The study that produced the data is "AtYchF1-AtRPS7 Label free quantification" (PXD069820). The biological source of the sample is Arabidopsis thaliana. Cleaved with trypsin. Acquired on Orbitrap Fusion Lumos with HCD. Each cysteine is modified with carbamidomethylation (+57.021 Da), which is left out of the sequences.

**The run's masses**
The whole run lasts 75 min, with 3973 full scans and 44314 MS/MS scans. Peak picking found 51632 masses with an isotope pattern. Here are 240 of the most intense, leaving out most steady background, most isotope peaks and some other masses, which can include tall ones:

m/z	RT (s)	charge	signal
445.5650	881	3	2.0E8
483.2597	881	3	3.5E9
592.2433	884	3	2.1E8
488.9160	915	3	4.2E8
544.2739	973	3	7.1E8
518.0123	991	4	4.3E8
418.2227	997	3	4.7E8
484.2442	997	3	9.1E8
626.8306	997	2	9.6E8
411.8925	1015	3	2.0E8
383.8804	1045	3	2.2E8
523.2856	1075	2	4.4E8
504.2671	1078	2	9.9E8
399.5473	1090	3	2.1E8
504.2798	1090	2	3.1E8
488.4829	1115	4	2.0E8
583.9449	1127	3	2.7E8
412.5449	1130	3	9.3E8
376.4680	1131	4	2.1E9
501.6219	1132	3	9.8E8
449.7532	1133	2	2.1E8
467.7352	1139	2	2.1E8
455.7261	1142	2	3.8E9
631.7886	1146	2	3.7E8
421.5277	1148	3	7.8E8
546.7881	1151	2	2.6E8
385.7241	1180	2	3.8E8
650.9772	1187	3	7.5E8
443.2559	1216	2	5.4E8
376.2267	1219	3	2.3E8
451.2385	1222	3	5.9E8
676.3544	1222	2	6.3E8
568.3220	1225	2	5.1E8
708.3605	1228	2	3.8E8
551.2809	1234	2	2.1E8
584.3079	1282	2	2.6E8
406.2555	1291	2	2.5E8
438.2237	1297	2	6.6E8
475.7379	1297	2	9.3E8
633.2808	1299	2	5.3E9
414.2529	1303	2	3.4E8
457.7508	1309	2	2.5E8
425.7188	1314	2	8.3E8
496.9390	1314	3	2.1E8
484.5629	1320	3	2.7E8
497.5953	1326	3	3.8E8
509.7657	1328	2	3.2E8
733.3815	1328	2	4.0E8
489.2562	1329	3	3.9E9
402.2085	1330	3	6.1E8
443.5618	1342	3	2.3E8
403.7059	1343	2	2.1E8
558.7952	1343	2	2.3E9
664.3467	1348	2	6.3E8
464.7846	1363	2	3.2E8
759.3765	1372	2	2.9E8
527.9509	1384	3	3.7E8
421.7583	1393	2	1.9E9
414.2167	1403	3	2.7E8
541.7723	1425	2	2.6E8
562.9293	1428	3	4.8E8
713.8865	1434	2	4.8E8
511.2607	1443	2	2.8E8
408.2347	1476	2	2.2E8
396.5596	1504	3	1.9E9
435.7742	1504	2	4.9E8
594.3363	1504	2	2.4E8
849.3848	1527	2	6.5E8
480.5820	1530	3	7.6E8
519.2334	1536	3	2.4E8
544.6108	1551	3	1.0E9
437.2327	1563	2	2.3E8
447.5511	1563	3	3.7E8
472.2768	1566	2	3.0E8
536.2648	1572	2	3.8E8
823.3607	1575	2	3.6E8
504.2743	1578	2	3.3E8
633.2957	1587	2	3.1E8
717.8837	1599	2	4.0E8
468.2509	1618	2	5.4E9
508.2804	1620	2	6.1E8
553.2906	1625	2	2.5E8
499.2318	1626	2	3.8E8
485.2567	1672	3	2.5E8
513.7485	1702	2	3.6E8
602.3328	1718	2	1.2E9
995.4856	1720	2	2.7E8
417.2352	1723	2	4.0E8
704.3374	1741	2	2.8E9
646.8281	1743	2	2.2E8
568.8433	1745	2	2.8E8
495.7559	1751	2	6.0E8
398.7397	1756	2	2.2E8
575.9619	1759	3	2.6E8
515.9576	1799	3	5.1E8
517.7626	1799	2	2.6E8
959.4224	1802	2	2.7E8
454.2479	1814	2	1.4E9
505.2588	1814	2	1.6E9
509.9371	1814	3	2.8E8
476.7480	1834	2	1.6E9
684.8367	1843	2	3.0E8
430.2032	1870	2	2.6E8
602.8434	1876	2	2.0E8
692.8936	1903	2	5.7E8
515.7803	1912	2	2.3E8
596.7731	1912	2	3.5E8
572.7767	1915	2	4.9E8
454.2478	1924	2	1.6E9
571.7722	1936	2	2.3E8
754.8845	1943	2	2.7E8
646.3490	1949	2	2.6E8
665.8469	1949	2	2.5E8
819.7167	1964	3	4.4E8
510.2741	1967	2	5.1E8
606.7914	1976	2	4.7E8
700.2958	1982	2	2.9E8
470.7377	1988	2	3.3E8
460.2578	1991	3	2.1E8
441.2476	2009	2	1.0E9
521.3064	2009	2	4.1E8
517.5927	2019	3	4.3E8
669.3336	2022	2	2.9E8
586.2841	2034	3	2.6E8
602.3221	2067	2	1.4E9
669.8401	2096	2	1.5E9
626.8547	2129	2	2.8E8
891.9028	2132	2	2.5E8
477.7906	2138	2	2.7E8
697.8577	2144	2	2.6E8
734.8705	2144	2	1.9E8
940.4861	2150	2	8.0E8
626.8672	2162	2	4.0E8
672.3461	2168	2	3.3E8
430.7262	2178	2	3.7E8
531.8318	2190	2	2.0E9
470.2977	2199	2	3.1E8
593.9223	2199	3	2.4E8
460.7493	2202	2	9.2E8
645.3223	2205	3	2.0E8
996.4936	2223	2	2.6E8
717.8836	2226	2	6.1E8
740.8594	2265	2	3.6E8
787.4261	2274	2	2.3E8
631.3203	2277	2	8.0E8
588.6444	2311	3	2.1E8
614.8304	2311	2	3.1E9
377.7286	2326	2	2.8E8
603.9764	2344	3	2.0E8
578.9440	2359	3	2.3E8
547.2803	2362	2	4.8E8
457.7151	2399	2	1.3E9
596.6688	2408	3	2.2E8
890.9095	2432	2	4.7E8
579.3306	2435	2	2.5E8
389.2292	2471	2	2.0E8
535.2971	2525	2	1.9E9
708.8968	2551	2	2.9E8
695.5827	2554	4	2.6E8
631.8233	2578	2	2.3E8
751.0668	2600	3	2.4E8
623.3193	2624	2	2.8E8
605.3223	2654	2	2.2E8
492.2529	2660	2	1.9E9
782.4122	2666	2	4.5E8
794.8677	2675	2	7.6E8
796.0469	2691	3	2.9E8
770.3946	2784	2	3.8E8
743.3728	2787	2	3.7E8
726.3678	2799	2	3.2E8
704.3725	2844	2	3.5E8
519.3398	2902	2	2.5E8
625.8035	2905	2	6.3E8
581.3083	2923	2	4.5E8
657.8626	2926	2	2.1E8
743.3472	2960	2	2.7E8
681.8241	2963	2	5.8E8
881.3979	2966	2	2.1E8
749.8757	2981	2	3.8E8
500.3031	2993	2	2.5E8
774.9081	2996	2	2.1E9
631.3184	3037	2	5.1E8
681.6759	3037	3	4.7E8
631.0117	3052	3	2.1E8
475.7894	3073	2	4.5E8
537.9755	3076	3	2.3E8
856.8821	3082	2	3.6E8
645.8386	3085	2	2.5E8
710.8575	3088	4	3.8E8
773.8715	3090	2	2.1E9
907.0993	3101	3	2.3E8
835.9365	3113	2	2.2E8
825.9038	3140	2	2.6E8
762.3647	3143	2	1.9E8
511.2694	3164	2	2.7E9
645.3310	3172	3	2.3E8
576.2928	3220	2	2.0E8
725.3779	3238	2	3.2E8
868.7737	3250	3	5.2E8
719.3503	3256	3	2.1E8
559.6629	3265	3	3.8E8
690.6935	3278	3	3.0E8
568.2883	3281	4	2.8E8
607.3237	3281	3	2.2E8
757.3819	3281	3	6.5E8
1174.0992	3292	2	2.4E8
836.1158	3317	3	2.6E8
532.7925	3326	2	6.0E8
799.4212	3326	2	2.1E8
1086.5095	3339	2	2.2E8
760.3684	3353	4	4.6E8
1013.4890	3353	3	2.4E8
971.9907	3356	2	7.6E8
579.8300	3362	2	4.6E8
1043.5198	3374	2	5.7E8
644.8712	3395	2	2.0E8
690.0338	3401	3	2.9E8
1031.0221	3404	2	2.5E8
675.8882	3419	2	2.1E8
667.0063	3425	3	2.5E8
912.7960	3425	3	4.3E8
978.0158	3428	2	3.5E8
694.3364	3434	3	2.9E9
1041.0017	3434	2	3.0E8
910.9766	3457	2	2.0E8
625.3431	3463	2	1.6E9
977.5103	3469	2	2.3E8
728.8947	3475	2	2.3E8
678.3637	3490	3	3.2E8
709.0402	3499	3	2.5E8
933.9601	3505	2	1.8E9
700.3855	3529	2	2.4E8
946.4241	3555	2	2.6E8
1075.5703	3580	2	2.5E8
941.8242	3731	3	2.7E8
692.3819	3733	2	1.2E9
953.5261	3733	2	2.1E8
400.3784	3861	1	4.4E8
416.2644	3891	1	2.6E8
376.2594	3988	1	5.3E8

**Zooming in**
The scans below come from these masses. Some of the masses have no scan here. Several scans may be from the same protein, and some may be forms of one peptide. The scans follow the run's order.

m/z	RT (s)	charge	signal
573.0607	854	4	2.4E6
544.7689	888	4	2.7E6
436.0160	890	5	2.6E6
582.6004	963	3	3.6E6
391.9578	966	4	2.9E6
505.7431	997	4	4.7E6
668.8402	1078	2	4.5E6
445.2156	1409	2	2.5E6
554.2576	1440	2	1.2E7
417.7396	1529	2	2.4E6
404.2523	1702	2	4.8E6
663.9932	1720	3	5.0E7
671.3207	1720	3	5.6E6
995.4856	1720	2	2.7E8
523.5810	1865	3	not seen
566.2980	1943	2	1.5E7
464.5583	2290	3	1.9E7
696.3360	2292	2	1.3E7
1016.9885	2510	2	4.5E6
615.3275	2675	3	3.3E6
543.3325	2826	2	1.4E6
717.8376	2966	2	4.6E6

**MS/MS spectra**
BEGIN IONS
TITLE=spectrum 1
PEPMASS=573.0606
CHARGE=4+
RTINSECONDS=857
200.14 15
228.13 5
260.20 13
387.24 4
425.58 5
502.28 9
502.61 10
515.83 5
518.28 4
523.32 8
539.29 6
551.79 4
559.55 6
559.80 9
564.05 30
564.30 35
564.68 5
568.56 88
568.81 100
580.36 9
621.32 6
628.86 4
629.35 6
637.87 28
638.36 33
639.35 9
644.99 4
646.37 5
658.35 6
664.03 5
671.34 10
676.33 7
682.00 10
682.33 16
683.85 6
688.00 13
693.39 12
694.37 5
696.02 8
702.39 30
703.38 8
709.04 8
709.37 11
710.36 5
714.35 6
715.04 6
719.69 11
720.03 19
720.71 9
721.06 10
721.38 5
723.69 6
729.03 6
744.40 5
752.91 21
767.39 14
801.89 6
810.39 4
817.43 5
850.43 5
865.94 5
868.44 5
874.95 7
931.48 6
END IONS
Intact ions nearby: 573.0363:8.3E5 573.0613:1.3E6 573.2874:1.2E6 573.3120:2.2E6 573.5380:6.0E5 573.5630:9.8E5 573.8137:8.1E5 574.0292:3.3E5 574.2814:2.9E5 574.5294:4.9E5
Proposed sequence: unidentified

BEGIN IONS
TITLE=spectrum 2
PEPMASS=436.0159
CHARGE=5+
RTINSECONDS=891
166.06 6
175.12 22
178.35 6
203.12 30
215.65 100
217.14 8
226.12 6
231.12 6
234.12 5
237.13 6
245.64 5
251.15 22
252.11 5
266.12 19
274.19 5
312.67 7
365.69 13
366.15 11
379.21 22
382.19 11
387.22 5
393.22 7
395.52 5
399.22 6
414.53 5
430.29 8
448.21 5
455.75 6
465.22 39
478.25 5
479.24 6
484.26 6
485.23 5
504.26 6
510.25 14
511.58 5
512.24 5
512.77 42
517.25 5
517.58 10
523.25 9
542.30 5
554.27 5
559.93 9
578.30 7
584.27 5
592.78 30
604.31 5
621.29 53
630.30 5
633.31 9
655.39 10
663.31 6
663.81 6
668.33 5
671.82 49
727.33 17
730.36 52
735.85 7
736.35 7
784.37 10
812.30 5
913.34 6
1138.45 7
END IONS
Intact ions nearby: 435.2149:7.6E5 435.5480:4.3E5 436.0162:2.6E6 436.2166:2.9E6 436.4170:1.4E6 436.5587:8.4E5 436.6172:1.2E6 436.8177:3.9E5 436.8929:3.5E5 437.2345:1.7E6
Proposed sequence: VMIHQPQTGCGGHVEDVRR [firm]
Protein: ATP-dependent Clp protease proteolytic subunit 6, chloroplastic (CLPP6, Q9SAA2)
Peak assignments:
215.65 y3²⁺
621.29 y11²⁺
671.82 y12²⁺
512.77 y9²⁺
203.12 a2
592.78 y10²⁺
175.12 y1
379.21 internal-IHQ
251.15 internal-IH
266.12 internal-HQ
727.33 y13-NH3²⁺
510.25 internal-MIHQ
382.19 internal-MIH
784.37 y14²⁺
523.25 y14³⁺
430.29 y3
736.35 y13²⁺ 13C
735.85 y13²⁺
226.12 internal-QP
231.12 b2
504.26 y9-NH3²⁺
455.75 y7²⁺
237.13 internal-HV
484.26 y8²⁺
584.27 y10-NH3²⁺
414.53 y11³⁺
252.11 internal-GGH
395.52 y10³⁺
448.21 y12³⁺
387.22 y6²⁺

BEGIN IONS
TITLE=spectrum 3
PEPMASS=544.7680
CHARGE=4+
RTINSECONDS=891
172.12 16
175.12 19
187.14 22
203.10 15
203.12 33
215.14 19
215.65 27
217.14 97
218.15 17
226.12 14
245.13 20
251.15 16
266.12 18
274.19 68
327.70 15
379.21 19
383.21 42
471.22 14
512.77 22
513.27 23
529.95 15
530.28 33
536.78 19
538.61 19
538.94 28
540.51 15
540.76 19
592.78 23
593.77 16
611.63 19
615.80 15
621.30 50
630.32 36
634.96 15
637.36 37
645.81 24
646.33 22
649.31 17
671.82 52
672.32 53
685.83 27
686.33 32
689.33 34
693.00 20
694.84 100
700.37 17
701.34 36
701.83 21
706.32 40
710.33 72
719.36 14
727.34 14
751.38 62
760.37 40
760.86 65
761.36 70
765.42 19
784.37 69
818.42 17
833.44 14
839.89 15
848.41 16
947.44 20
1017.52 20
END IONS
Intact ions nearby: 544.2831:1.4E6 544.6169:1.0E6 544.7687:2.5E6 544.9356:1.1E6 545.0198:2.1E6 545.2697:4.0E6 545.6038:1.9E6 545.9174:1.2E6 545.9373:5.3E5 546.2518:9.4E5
Same neutral mass as scan 2, in a different charge state and at about the same time. Recurring here: that scan's y1, y3²⁺, y9²⁺, y10²⁺, y11²⁺, y12²⁺ and y14²⁺.
Proposed sequence: VMIHQPQTGCGGHVEDVRR [firm]
Protein: ATP-dependent Clp protease proteolytic subunit 6, chloroplastic (CLPP6, Q9SAA2)
Peak assignments:
784.37 y14²⁺
672.32 y12²⁺ 13C
671.82 y12²⁺
621.30 y11²⁺
203.12 a2
215.65 y3²⁺
513.27 y9²⁺ 13C
592.78 y10²⁺
512.77 y9²⁺
693.00 y18³⁺
175.12 y1
379.21 internal-IHQ
611.63 y16³⁺
540.76 precursor-NH3⁴⁺ 13C
649.31 y17³⁺
848.41 y15²⁺
540.51 precursor-NH3⁴⁺
839.89 y15-NH3²⁺
727.34 y13-NH3²⁺

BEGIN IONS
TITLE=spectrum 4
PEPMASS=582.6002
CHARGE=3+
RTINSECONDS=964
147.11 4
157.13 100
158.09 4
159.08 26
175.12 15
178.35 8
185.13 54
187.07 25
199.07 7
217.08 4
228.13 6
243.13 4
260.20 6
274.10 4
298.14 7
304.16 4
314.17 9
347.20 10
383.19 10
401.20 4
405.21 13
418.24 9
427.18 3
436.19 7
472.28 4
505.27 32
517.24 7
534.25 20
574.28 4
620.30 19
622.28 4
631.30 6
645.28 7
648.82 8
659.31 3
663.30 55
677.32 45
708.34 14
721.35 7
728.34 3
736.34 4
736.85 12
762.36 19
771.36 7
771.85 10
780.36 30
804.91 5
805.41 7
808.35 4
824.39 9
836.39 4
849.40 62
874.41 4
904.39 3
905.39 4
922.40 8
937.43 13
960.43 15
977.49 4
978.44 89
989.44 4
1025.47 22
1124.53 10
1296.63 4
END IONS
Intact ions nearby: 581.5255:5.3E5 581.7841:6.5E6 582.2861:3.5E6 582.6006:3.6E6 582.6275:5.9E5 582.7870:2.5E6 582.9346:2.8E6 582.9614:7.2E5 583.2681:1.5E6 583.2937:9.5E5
Proposed sequence: GESGPGHVSNFGDSATAR [firm]
Protein: Zinc finger CCCH domain-containing protein 36 (At3g12130, Q9C7C3)
Peak assignments:
677.32 y7
505.27 y5
780.36 y16²⁺
159.08 a2
187.07 b2
1025.47 y10
620.30 y6
175.12 y1
708.34 y14²⁺
736.85 y15²⁺
1124.53 y11
347.20 y3
771.85 y16-NH3²⁺
418.24 y4
824.39 y8
922.40 b10
771.36 y16-H2O²⁺
631.30 y12²⁺
158.09 y1-NH3
274.10 b3
808.35 b9
659.31 y7-H2O
728.34 y15-NH3²⁺
904.39 b10-H2O
Likely interfering peptide: AIESVEETER/2 at m/z 581.78, with b2 185.13, y2 304.16, b3 314.17, b4 401.20, y3 405.21, y4 534.25, y5 663.30, y6 762.36, y7 849.40, y8 978.44

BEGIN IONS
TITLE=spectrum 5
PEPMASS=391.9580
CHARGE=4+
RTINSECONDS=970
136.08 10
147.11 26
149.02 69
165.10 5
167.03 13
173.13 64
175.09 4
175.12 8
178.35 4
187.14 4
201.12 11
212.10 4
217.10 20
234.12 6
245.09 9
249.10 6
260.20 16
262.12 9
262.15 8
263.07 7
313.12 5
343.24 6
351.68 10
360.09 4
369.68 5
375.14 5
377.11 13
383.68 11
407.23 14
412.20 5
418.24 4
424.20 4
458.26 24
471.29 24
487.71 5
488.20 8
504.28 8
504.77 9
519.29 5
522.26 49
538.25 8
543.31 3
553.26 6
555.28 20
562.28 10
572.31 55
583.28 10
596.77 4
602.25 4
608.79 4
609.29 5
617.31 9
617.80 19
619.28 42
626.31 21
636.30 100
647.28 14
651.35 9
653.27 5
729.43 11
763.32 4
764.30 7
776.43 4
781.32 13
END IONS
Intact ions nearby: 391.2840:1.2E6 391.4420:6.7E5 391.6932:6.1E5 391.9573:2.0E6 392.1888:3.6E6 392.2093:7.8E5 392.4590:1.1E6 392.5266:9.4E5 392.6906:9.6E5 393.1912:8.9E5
Proposed sequence: LSIQDHERDPNLK [firm]
Protein: Zinc finger CCCH domain-containing protein 36 (At3g12130, Q9C7C3)
Peak assignments:
173.13 a2
147.11 y1
471.29 y4
626.31 y10²⁺
617.80 y10-NH3²⁺
260.20 y2
201.12 b2
562.28 y9²⁺
617.31 y10-H2O²⁺
504.77 y8²⁺
412.20 b7²⁺

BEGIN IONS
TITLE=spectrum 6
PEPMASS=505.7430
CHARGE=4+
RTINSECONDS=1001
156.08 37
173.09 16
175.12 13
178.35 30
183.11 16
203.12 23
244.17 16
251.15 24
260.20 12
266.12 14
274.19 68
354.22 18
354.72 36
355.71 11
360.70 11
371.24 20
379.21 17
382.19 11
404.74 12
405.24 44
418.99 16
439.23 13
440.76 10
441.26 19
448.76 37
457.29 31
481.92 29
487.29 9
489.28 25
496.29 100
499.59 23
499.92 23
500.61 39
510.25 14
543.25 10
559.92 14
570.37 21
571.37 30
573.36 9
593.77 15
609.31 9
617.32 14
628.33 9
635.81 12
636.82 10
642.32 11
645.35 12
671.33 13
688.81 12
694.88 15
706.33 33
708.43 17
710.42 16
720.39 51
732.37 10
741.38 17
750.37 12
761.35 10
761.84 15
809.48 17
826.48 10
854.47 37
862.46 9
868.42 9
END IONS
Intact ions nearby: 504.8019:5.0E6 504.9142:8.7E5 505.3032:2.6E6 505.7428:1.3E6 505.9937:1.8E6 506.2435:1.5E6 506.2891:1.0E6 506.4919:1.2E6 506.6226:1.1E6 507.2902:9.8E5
Against scan 3, this peptide measures about 156.10 Da lighter. The peaks in common include scan 3's y1. Moved by the same mass, divided by the ion's charge: scan 3's y11²⁺ to 543.25 (y10²⁺ here), y12²⁺ to 593.77 (y11²⁺ here), y14²⁺ to 706.33 (y13²⁺ here).
Proposed sequence: VMIHQPQTGCGGHVEDVR [good]
Protein: ATP-dependent Clp protease proteolytic subunit 6, chloroplastic (CLPP6, Q9SAA2)
Peak assignments:
274.19 y2
706.33 y13²⁺
203.12 a2
593.77 y11²⁺
761.84 y14-NH3²⁺
617.32 y5
175.12 y1
543.25 y10²⁺
761.35 y14-H2O²⁺
609.31 b5
868.42 y8

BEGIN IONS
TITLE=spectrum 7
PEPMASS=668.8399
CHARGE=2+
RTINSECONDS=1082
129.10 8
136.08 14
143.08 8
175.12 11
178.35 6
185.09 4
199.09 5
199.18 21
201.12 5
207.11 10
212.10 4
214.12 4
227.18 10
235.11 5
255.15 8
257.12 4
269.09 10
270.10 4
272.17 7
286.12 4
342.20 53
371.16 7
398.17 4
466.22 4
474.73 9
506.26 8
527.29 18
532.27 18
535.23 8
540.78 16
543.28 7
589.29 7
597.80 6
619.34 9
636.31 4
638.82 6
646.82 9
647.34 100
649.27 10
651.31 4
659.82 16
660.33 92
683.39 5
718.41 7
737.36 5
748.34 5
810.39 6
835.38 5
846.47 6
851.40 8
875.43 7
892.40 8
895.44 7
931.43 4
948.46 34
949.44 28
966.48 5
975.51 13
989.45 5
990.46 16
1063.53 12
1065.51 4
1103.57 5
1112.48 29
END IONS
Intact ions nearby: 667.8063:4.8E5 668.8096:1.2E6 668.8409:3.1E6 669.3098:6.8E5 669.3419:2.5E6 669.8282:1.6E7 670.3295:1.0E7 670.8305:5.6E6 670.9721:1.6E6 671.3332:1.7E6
Proposed sequence: (+43.01)-VNPANDRPSAPR [good]
Protein: Glycine-rich RNA-binding protein 2, mitochondrial (RBG2, Q9SVM8)
Peak assignments:
660.33 precursor-NH3²⁺
342.20 y6²⁺
527.29 y5
532.27 y10-NH3²⁺
540.78 y10²⁺
1063.53 y10-NH3
175.12 y1
255.15 y2-NH3
143.08 b1
895.44 y8-NH3
589.29 y11-NH3²⁺
272.17 y2
597.80 y11²⁺
810.39 b7
683.39 y6
966.48 y9-NH3
257.12 b2
398.17 internal-PAND
1065.51 b10

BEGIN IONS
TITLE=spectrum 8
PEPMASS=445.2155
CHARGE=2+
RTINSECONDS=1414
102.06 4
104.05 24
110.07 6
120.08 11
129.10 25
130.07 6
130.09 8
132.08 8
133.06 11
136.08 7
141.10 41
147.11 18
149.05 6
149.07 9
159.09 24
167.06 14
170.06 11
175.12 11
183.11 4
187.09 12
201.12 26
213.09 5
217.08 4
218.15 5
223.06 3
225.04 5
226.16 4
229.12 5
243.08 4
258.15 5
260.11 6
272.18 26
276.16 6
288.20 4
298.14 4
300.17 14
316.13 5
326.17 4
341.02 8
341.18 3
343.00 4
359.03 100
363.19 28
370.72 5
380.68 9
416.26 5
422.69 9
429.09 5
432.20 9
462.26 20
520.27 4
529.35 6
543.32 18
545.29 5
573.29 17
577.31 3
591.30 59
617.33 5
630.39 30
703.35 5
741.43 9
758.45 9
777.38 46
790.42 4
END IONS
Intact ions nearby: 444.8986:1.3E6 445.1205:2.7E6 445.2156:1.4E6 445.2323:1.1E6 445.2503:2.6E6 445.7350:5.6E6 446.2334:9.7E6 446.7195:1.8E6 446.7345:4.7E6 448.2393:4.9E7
Proposed sequence: WCPDIAK [fair]
Protein: Actin-depolymerizing factor 1 (ADF1, Q39250), if the peptide is right
Peak assignments:
201.12 y2-NH3
129.10 y1-H2O
159.09 immonium W
147.11 y1
543.32 y5
130.09 y1-NH3
703.35 y6
218.15 y2

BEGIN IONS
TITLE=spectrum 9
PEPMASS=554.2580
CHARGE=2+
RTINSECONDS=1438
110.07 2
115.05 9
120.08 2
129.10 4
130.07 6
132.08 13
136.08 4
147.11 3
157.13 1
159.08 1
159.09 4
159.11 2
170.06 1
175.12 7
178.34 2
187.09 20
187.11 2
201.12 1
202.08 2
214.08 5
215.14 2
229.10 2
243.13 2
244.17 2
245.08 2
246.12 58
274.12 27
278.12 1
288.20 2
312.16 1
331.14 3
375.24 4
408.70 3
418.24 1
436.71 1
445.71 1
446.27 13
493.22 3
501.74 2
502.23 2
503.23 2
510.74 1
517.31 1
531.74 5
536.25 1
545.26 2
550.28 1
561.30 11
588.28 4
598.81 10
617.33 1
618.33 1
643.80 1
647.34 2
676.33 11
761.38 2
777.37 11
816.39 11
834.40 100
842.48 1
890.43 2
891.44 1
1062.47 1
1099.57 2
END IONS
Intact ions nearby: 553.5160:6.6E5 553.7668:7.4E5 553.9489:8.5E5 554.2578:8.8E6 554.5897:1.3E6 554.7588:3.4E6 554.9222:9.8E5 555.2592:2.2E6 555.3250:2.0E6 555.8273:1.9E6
Proposed sequence: SWGTDDASLR [firm]
Protein: Glycine-rich RNA-binding protein 2, mitochondrial (RBG2, Q9SVM8)
Peak assignments:
834.40 y8
246.12 a2
274.12 b2
446.27 y4
676.33 y6
777.37 y7
561.30 y5
816.39 y8-H2O
175.12 y1
159.09 immonium W
375.24 y3
408.70 y8-H2O²⁺
331.14 b3
501.74 y9-H2O²⁺
288.20 y2
545.26 precursor-H2O²⁺
502.23 y9-NH3²⁺
159.08 internal-GT
201.12 internal-SL
510.74 y9²⁺

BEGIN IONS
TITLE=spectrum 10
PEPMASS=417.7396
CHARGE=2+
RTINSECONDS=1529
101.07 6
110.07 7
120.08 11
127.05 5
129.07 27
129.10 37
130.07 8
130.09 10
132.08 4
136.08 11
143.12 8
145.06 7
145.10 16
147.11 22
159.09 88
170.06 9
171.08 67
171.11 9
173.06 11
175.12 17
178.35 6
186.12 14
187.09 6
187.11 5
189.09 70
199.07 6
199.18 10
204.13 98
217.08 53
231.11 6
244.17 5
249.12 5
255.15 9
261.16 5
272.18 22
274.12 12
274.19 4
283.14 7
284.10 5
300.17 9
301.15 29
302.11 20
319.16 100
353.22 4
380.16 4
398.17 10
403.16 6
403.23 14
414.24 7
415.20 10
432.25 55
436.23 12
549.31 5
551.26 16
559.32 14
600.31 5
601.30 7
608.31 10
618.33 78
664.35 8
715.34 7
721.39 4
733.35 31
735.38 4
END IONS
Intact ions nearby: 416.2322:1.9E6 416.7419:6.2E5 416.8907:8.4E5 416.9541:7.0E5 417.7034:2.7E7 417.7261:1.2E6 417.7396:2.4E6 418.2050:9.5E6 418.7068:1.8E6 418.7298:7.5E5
Proposed sequence: LIEAFGGK [good]
Protein: 2-hydroxyacyl-CoA lyase (HACL, Q9LF46)
Peak assignments:
204.13 y2
129.10 y1-H2O
147.11 y1
186.12 y2-H2O
120.08 immonium F
130.09 y1-NH3
199.18 a2
608.31 y6
261.16 y3
187.11 y2-NH3
721.39 y7
Likely interfering peptide: TDWLDGK/2 at m/z 417.70, with b2 217.08, y3 319.16, b3 403.16, y4 432.25, y5 618.33, y6 733.35

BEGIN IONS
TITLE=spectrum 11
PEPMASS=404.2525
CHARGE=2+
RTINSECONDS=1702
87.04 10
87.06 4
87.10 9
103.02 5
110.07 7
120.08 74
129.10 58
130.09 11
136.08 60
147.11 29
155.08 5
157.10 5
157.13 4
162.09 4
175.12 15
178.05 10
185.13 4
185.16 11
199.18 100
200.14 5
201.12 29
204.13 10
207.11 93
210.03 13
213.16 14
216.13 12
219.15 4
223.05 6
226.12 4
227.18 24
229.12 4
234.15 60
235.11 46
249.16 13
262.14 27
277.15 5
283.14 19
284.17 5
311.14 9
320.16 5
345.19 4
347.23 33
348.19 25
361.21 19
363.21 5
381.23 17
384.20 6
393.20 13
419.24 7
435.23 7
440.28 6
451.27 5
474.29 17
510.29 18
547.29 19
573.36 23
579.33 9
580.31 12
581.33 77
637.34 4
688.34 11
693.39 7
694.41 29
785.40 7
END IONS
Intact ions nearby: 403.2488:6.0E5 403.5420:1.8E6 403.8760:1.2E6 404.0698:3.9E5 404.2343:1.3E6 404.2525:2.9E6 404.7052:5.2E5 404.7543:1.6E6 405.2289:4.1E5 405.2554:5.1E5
Proposed sequence: LLAYLSK [firm]
Protein: Small ribosomal subunit protein uS15c (rps15, P56805)
Peak assignments:
199.18 a2
581.33 y5
234.15 y2
136.08 immonium Y
129.10 y1-H2O
347.23 y3
147.11 y1
694.41 y6
348.19 internal-LAY
227.18 b2
510.29 y4
216.13 y2-H2O
130.09 y1-NH3
435.23 internal-AYLS

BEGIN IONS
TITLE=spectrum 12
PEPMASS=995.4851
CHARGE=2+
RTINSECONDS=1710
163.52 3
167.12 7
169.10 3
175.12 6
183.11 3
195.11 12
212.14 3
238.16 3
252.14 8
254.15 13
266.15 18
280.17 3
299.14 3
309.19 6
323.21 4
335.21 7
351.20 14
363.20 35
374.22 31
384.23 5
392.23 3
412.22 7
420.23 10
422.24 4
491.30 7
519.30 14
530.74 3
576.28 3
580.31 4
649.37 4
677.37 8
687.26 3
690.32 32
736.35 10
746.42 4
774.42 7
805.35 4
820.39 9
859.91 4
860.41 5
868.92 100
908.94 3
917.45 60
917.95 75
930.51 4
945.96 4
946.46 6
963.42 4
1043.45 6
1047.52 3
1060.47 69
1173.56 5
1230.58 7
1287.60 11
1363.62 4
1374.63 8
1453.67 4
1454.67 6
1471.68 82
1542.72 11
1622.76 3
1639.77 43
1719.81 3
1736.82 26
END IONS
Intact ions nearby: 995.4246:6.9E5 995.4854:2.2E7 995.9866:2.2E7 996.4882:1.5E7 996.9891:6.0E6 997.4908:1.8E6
Proposed sequence: VGPPPAPSGGLPGTDNSDQAR [firm]
Protein: 16 kDa subunit of oxygen evolving system of photosystem II (At4g21280, A0A178UY46)
Peak assignments:
868.92 y18²⁺
1471.68 y15
917.95 y19²⁺ 13C
1060.47 y10
917.45 y19²⁺
1639.77 y17
363.20 internal-PPPA
690.32 y6
374.22 y3
1736.82 y18
266.15 internal-PPA
519.30 b6
351.20 b4
254.15 b3
195.11 internal-PP
1287.60 y13
1542.72 y16
736.35 y15²⁺
820.39 y17²⁺
252.14 internal-GPP
1374.63 y14
491.30 a6
1230.58 y12
412.22 internal-PSGGL
167.12 internal-PP-CO
175.12 y1
946.46 y20²⁺ 13C
1043.45 y10-NH3
1454.67 y15-NH3
860.41 y18-H2O²⁺ 13C
1173.56 y11
945.96 y20²⁺
930.51 b11
963.42 y9
1453.67 y15-H2O
859.91 y18-H2O²⁺
805.35 y7
323.21 a4
1719.81 y18-NH3
299.14 internal-PSGG
908.94 y19-NH3²⁺
1622.76 y17-NH3
530.74 y10²⁺
169.10 internal-PA
576.28 y5

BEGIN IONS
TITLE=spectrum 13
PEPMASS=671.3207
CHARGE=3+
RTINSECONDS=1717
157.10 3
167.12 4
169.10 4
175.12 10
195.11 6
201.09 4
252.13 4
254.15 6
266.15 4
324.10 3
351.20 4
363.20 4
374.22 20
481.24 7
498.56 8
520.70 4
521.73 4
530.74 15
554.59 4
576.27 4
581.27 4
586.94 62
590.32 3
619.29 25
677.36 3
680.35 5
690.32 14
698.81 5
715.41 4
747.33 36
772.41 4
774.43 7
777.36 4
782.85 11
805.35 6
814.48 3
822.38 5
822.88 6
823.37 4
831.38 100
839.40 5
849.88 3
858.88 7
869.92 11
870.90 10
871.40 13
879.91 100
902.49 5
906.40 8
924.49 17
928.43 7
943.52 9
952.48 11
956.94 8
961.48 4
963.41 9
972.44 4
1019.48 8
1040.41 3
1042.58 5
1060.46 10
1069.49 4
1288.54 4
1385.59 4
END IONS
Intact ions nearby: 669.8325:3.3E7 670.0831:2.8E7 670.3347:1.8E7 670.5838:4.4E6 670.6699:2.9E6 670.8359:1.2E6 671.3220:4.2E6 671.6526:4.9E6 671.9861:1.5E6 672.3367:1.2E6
Proposed sequence: unidentified

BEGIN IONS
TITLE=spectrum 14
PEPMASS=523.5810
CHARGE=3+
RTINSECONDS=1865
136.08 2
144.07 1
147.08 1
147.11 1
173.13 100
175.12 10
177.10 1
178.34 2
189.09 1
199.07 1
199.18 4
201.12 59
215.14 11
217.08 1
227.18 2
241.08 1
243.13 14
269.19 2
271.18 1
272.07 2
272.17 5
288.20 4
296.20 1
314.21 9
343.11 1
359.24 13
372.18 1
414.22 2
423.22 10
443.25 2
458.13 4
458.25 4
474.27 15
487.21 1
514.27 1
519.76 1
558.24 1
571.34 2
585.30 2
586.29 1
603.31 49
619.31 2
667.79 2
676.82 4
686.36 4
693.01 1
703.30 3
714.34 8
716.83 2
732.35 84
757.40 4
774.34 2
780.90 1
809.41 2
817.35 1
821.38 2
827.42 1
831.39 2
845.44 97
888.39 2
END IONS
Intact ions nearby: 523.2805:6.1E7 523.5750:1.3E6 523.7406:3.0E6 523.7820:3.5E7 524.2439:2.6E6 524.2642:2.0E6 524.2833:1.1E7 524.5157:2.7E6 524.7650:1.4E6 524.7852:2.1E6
Proposed sequence: unassigned
Several fragments fit a peptide of similar m/z: SLLEEDAIR/2 at m/z 523.28, with y1 175.12, b2 201.12, y2 288.20, b3 314.21, y3 359.24, b4 443.25, y4 474.27, y5 603.31, y6 732.35, y7 845.44

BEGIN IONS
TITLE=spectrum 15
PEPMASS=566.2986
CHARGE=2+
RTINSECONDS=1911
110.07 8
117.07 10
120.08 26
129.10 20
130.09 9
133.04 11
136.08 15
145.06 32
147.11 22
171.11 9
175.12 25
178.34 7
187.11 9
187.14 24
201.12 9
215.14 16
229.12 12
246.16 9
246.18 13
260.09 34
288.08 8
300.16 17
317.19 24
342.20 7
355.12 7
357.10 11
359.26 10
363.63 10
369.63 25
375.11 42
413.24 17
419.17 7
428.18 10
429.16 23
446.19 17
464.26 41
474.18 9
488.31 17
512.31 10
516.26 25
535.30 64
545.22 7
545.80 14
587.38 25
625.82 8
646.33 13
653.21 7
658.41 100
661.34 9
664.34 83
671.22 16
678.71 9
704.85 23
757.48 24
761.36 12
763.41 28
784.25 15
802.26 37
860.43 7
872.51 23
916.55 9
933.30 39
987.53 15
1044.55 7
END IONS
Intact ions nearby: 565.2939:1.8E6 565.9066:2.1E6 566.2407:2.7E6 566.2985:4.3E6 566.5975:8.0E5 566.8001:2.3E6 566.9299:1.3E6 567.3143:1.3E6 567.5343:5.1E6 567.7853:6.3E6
Proposed sequence: SGDDVAVELVK [firm]
Protein: hypothetical protein (AXX17_At3g09720, A0A384KII4)
Peak assignments:
658.41 y6
375.11 b4
260.09 b3
145.06 b2
587.38 y5
757.48 y7
872.51 y8
147.11 y1
129.10 y1-H2O
300.16 internal-AVE
413.24 internal-AVEL
446.19 a5
488.31 y4
987.53 y9
246.18 y2
357.10 b4-H2O
359.26 y3
117.07 a2
474.18 b5
130.09 y1-NH3
288.08 internal-GDD
545.22 b6
1044.55 y10
342.20 internal-VEL
Likely interfering peptide: NDCHGSMMVEAFAAR/3 at m/z 565.91, with y1 175.12, y2 246.16, y3 317.19, y4 464.26, y5 535.30, y6 664.34, b6 671.22, y7 763.41, b7 802.26, b8 933.30

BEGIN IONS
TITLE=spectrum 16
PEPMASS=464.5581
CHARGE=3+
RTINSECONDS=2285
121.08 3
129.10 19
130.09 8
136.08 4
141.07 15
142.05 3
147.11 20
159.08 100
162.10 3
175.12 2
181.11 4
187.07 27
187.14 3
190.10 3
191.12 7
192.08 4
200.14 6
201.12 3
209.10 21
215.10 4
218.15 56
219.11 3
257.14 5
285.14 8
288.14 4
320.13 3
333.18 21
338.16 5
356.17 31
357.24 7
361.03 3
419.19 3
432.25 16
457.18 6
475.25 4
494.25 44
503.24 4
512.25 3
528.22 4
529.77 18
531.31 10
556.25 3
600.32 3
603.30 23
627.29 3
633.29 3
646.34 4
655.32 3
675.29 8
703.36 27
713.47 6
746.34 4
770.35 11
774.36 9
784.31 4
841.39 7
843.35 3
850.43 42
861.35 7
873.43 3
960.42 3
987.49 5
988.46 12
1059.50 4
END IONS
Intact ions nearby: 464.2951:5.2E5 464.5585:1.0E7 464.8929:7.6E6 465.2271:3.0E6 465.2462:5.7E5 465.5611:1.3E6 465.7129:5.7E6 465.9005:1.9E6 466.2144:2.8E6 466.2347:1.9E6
Proposed sequence: DAFAHFGDVVDAK [firm]
Protein: Glycine-rich RNA-binding protein 2, mitochondrial (RBG2, Q9SVM8)
Peak assignments:
159.08 a2
218.15 y2
494.25 y9²⁺
850.43 y8
356.17 internal-FAH
703.36 y7
187.07 b2
603.30 y11²⁺
333.18 y3
209.10 internal-AH
147.11 y1
129.10 y1-H2O
529.77 y10²⁺
432.25 y4
531.31 y5
285.14 internal-HF
130.09 y1-NH3
191.12 internal-AF-CO
861.35 b8
200.14 y2-H2O
457.18 internal-HFGD
987.49 y9
257.14 internal-HF-CO
181.11 internal-AH-CO
503.24 internal-FAHF
646.34 y6
215.10 internal-DV
1059.50 b10
201.12 y2-NH3
219.11 internal-AF
419.19 internal-FGDV
843.35 b8-H2O
320.13 internal-FGD
960.42 b9

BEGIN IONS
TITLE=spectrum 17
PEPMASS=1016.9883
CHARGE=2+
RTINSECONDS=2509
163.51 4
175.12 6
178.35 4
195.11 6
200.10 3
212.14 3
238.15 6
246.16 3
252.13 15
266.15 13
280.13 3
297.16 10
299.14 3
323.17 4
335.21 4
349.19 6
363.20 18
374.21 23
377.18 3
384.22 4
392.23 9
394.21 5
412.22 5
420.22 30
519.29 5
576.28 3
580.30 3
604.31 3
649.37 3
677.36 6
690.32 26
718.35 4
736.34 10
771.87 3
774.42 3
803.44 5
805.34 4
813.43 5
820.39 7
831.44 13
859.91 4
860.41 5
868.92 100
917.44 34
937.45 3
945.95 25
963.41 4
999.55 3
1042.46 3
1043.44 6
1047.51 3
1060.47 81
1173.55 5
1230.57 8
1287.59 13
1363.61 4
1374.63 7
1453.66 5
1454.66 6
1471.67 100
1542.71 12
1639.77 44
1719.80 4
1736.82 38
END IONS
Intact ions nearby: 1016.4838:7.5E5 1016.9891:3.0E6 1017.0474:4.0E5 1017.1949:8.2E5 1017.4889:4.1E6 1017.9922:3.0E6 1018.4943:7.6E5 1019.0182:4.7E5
Against scan 12, the neutral mass is about 43.01 Da heavier. Recurring here: scan 12's y15²⁺, y16, y17, y17²⁺, y18, y18²⁺, y19²⁺ and y20²⁺. Shifted by that mass: that scan's b3 to 297.16, b4 to 394.21.
Proposed sequence: (+43.01)-VGPPPAPSGGLPGTDNSDQAR [good]
Protein: 16 kDa subunit of oxygen evolving system of photosystem II (At4g21280, A0A178UY46)
Peak assignments:
1471.67 y15
868.92 y18²⁺
1060.47 y10
1639.77 y17
1736.82 y18
917.44 y19²⁺
690.32 y6
945.95 y20²⁺
374.21 y3
363.20 internal-PPPA
252.13 internal-GPP
1287.59 y13
266.15 internal-PPA
1542.71 y16
736.34 y15²⁺
297.16 b3
1230.57 y12
1374.63 y14
820.39 y17²⁺
349.19 internal-GPPP
1454.66 y15-NH3
1043.44 y10-NH3
195.11 internal-PP
175.12 y1
1453.66 y15-H2O
860.41 y18-H2O²⁺ 13C
394.21 b4
412.22 internal-PSGGL
1173.55 y11
859.91 y18-H2O²⁺
805.34 y7
963.41 y9
1719.80 y18-NH3
299.14 internal-PSGG
1042.46 y10-H2O
576.28 y5
771.87 y16²⁺
937.45 y20-NH3²⁺
200.10 b2
246.16 y2

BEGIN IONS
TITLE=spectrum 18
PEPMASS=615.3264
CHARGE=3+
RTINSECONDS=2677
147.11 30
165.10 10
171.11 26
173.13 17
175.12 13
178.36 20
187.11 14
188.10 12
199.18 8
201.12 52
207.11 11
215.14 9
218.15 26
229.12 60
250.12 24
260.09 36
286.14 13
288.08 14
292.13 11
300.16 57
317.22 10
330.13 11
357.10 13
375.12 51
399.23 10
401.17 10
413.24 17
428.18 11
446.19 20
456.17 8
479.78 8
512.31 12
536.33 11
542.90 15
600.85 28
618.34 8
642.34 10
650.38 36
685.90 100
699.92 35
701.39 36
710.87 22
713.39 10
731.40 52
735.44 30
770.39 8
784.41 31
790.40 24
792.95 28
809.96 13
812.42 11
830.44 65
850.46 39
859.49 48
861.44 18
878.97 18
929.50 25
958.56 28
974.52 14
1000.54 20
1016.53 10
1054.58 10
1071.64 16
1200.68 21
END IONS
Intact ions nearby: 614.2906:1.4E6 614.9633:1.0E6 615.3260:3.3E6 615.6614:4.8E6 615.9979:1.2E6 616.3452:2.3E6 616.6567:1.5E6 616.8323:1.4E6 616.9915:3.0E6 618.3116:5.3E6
Against scan 15, this peptide measures about 712.37 Da heavier. Shared peaks include scan 15's b3, b4 and y1. Shifted by that mass: that scan's y2 to 958.56 (y9 here), y3 to 1071.64 (y10 here), y4 to 1200.68 (y11 here).
Proposed sequence: SGDDVAVELVKGEVEVAK [firm]
Protein: hypothetical protein (AXX17_At3g09720, A0A384KII4)
Peak assignments:
685.90 y13²⁺
229.12 internal-VE
300.16 internal-AVE
201.12 y2-NH3
731.40 y7
375.12 b4
859.49 y8
850.46 y16²⁺
650.38 y12²⁺
260.09 b3
147.11 y1
735.44 y14²⁺
600.85 y11²⁺
792.95 y15²⁺
958.56 y9
218.15 y2
171.11 internal-VA
1200.68 y11
878.97 y17²⁺
413.24 internal-AVEL
1071.64 y10
288.08 internal-GDD
286.14 internal-DVA
357.10 b4-H2O
536.33 y10²⁺
330.13 internal-DDV
317.22 y3
401.17 internal-DDVA
399.23 internal-VAVE
713.39 y7-H2O
479.78 y9²⁺
456.17 b5-H2O

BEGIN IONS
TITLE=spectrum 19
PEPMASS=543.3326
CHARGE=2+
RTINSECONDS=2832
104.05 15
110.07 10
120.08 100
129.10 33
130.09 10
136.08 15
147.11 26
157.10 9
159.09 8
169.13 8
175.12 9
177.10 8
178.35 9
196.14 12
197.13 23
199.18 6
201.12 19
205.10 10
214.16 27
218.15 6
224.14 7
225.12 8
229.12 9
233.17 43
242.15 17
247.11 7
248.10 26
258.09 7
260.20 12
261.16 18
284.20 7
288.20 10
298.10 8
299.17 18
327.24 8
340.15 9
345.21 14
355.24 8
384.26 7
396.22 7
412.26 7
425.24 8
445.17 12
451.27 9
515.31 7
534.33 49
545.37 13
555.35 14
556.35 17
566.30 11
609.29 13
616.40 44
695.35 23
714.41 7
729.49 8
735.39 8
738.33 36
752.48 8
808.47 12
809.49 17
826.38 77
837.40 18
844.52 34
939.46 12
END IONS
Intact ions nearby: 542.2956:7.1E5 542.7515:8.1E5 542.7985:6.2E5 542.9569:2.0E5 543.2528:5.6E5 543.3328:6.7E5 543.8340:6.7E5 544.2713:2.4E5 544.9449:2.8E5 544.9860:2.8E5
Proposed sequence: QIDIATALIK [firm]
Protein: hypothetical protein (AT9943_LOCUS2835, A0A7G2DXR5)
Peak assignments:
534.33 precursor-H2O²⁺
616.40 y6
844.52 y8
129.10 y1-H2O
214.16 a2
147.11 y1
242.15 b2
545.37 y5
260.20 y2
130.09 y1-NH3
340.15 b3-NH3
729.49 y7
225.12 b2-NH3
224.14 b2-H2O
Likely interfering peptide: FLMEDLYR/2 at m/z 543.77, with y1 175.12, b2 261.16, y3 451.27, y4 566.30, y6 826.38, y7 939.46

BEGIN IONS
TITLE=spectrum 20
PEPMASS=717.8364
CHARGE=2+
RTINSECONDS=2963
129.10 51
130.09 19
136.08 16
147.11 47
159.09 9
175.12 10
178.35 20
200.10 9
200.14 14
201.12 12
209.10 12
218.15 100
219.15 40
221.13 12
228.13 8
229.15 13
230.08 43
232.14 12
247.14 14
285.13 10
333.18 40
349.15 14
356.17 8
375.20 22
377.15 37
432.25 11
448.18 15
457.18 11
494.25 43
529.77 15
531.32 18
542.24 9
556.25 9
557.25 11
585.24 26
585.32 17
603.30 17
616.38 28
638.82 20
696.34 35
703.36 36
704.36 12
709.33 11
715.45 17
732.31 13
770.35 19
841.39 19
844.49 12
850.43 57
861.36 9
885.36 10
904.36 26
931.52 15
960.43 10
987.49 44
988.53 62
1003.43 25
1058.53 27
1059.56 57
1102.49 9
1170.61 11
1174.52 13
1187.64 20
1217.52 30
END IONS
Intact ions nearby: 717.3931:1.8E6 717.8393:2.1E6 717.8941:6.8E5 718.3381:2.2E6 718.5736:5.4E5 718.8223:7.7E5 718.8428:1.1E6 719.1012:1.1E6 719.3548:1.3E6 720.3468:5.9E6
Compared with scan 16, this peptide measures about 43.01 Da heavier. Recurring here: that scan's y4, y5, y7, y8, y9, y9²⁺, y10²⁺ and y11²⁺. Moved by the same mass: that scan's b2 to 230.08, b8 to 904.36, b9 to 1003.43, b10 to 1102.49.
Proposed sequence: (+43.01)-DAFAHFGDVVDAK [good]
Protein: Glycine-rich RNA-binding protein 2, mitochondrial (RBG2, Q9SVM8)
Peak assignments:
218.15 y2
850.43 y8
129.10 y1-H2O
147.11 y1
987.49 y9
230.08 b2
494.25 y9²⁺
333.18 y3
377.15 b3
703.36 y7
1217.52 b11
1058.53 y10
585.24 b5
904.36 b8
1003.43 b9
638.82 y12²⁺
130.09 y1-NH3
531.32 y5
603.30 y11²⁺
529.77 y10²⁺
448.18 b4
200.14 y2-H2O
349.15 a3
732.31 b6
209.10 internal-AH
201.12 y2-NH3
432.25 y4
709.33 precursor-NH3²⁺
457.18 internal-HFGD
557.25 a5
285.13 internal-HF
1102.49 b10
356.17 internal-FAH

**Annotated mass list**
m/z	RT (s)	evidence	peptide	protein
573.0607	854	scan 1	unlabelled	-
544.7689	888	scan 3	VMIHQPQTGCGGHVEDVRR	CLPP6
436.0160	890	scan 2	VMIHQPQTGCGGHVEDVRR	CLPP6
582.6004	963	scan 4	GESGPGHVSNFGDSATAR	At3g12130
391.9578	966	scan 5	LSIQDHERDPNLK	At3g12130
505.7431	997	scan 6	VMIHQPQTGCGGHVEDVR	CLPP6
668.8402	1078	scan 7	(+43.01)-VNPANDRPSAPR	RBG2
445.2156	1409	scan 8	WCPDIAK (uncertain)	ADF1, if the peptide is right
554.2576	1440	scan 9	SWGTDDASLR	RBG2
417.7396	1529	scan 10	LIEAFGGK	HACL
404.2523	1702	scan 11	LLAYLSK	rps15
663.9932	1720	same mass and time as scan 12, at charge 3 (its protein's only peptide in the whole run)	VGPPPAPSGGLPGTDNSDQAR	16 kDa subunit of oxygen evolving system of photosystem II (A0A178UY46) (rests on one peptide)
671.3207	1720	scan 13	unlabelled	-
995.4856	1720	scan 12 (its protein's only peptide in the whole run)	VGPPPAPSGGLPGTDNSDQAR	16 kDa subunit of oxygen evolving system of photosystem II (A0A178UY46) (rests on one peptide)
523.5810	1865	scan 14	unlabelled	-
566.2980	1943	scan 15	SGDDVAVELVK	hypothetical protein (A0A384KII4)
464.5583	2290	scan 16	DAFAHFGDVVDAK	RBG2
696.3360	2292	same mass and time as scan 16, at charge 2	DAFAHFGDVVDAK	RBG2
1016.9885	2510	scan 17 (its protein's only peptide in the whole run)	(+43.01)-VGPPPAPSGGLPGTDNSDQAR	16 kDa subunit of oxygen evolving system of photosystem II (A0A178UY46) (rests on one peptide)
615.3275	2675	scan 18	SGDDVAVELVKGEVEVAK	hypothetical protein (A0A384KII4)
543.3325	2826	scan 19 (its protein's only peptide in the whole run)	QIDIATALIK	hypothetical protein (A0A7G2DXR5) (rests on one peptide)
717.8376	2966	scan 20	(+43.01)-DAFAHFGDVVDAK	RBG2

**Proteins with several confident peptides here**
- Scans 2, 3 and 6: 2 peptides of ATP-dependent Clp protease proteolytic subunit 6, chloroplastic (CLPP6, Q9SAA2). These scans cover residues 197-215 of its 271 residues.
- Scans 4 and 5: 2 peptides of Zinc finger CCCH domain-containing protein 36 (At3g12130, Q9C7C3). These scans cover residues 100-117 and 147-159 of its 248 residues.
- Scans 7, 9, 16 and 20: 3 peptides of Glycine-rich RNA-binding protein 2, mitochondrial (RBG2, Q9SVM8). These scans cover residues 43-65 and 108-119 of its 158 residues.
- Scans 15 and 18: 2 peptides of hypothetical protein (AXX17_At3g09720, A0A384KII4). These scans cover residues 114-131 of its 149 residues.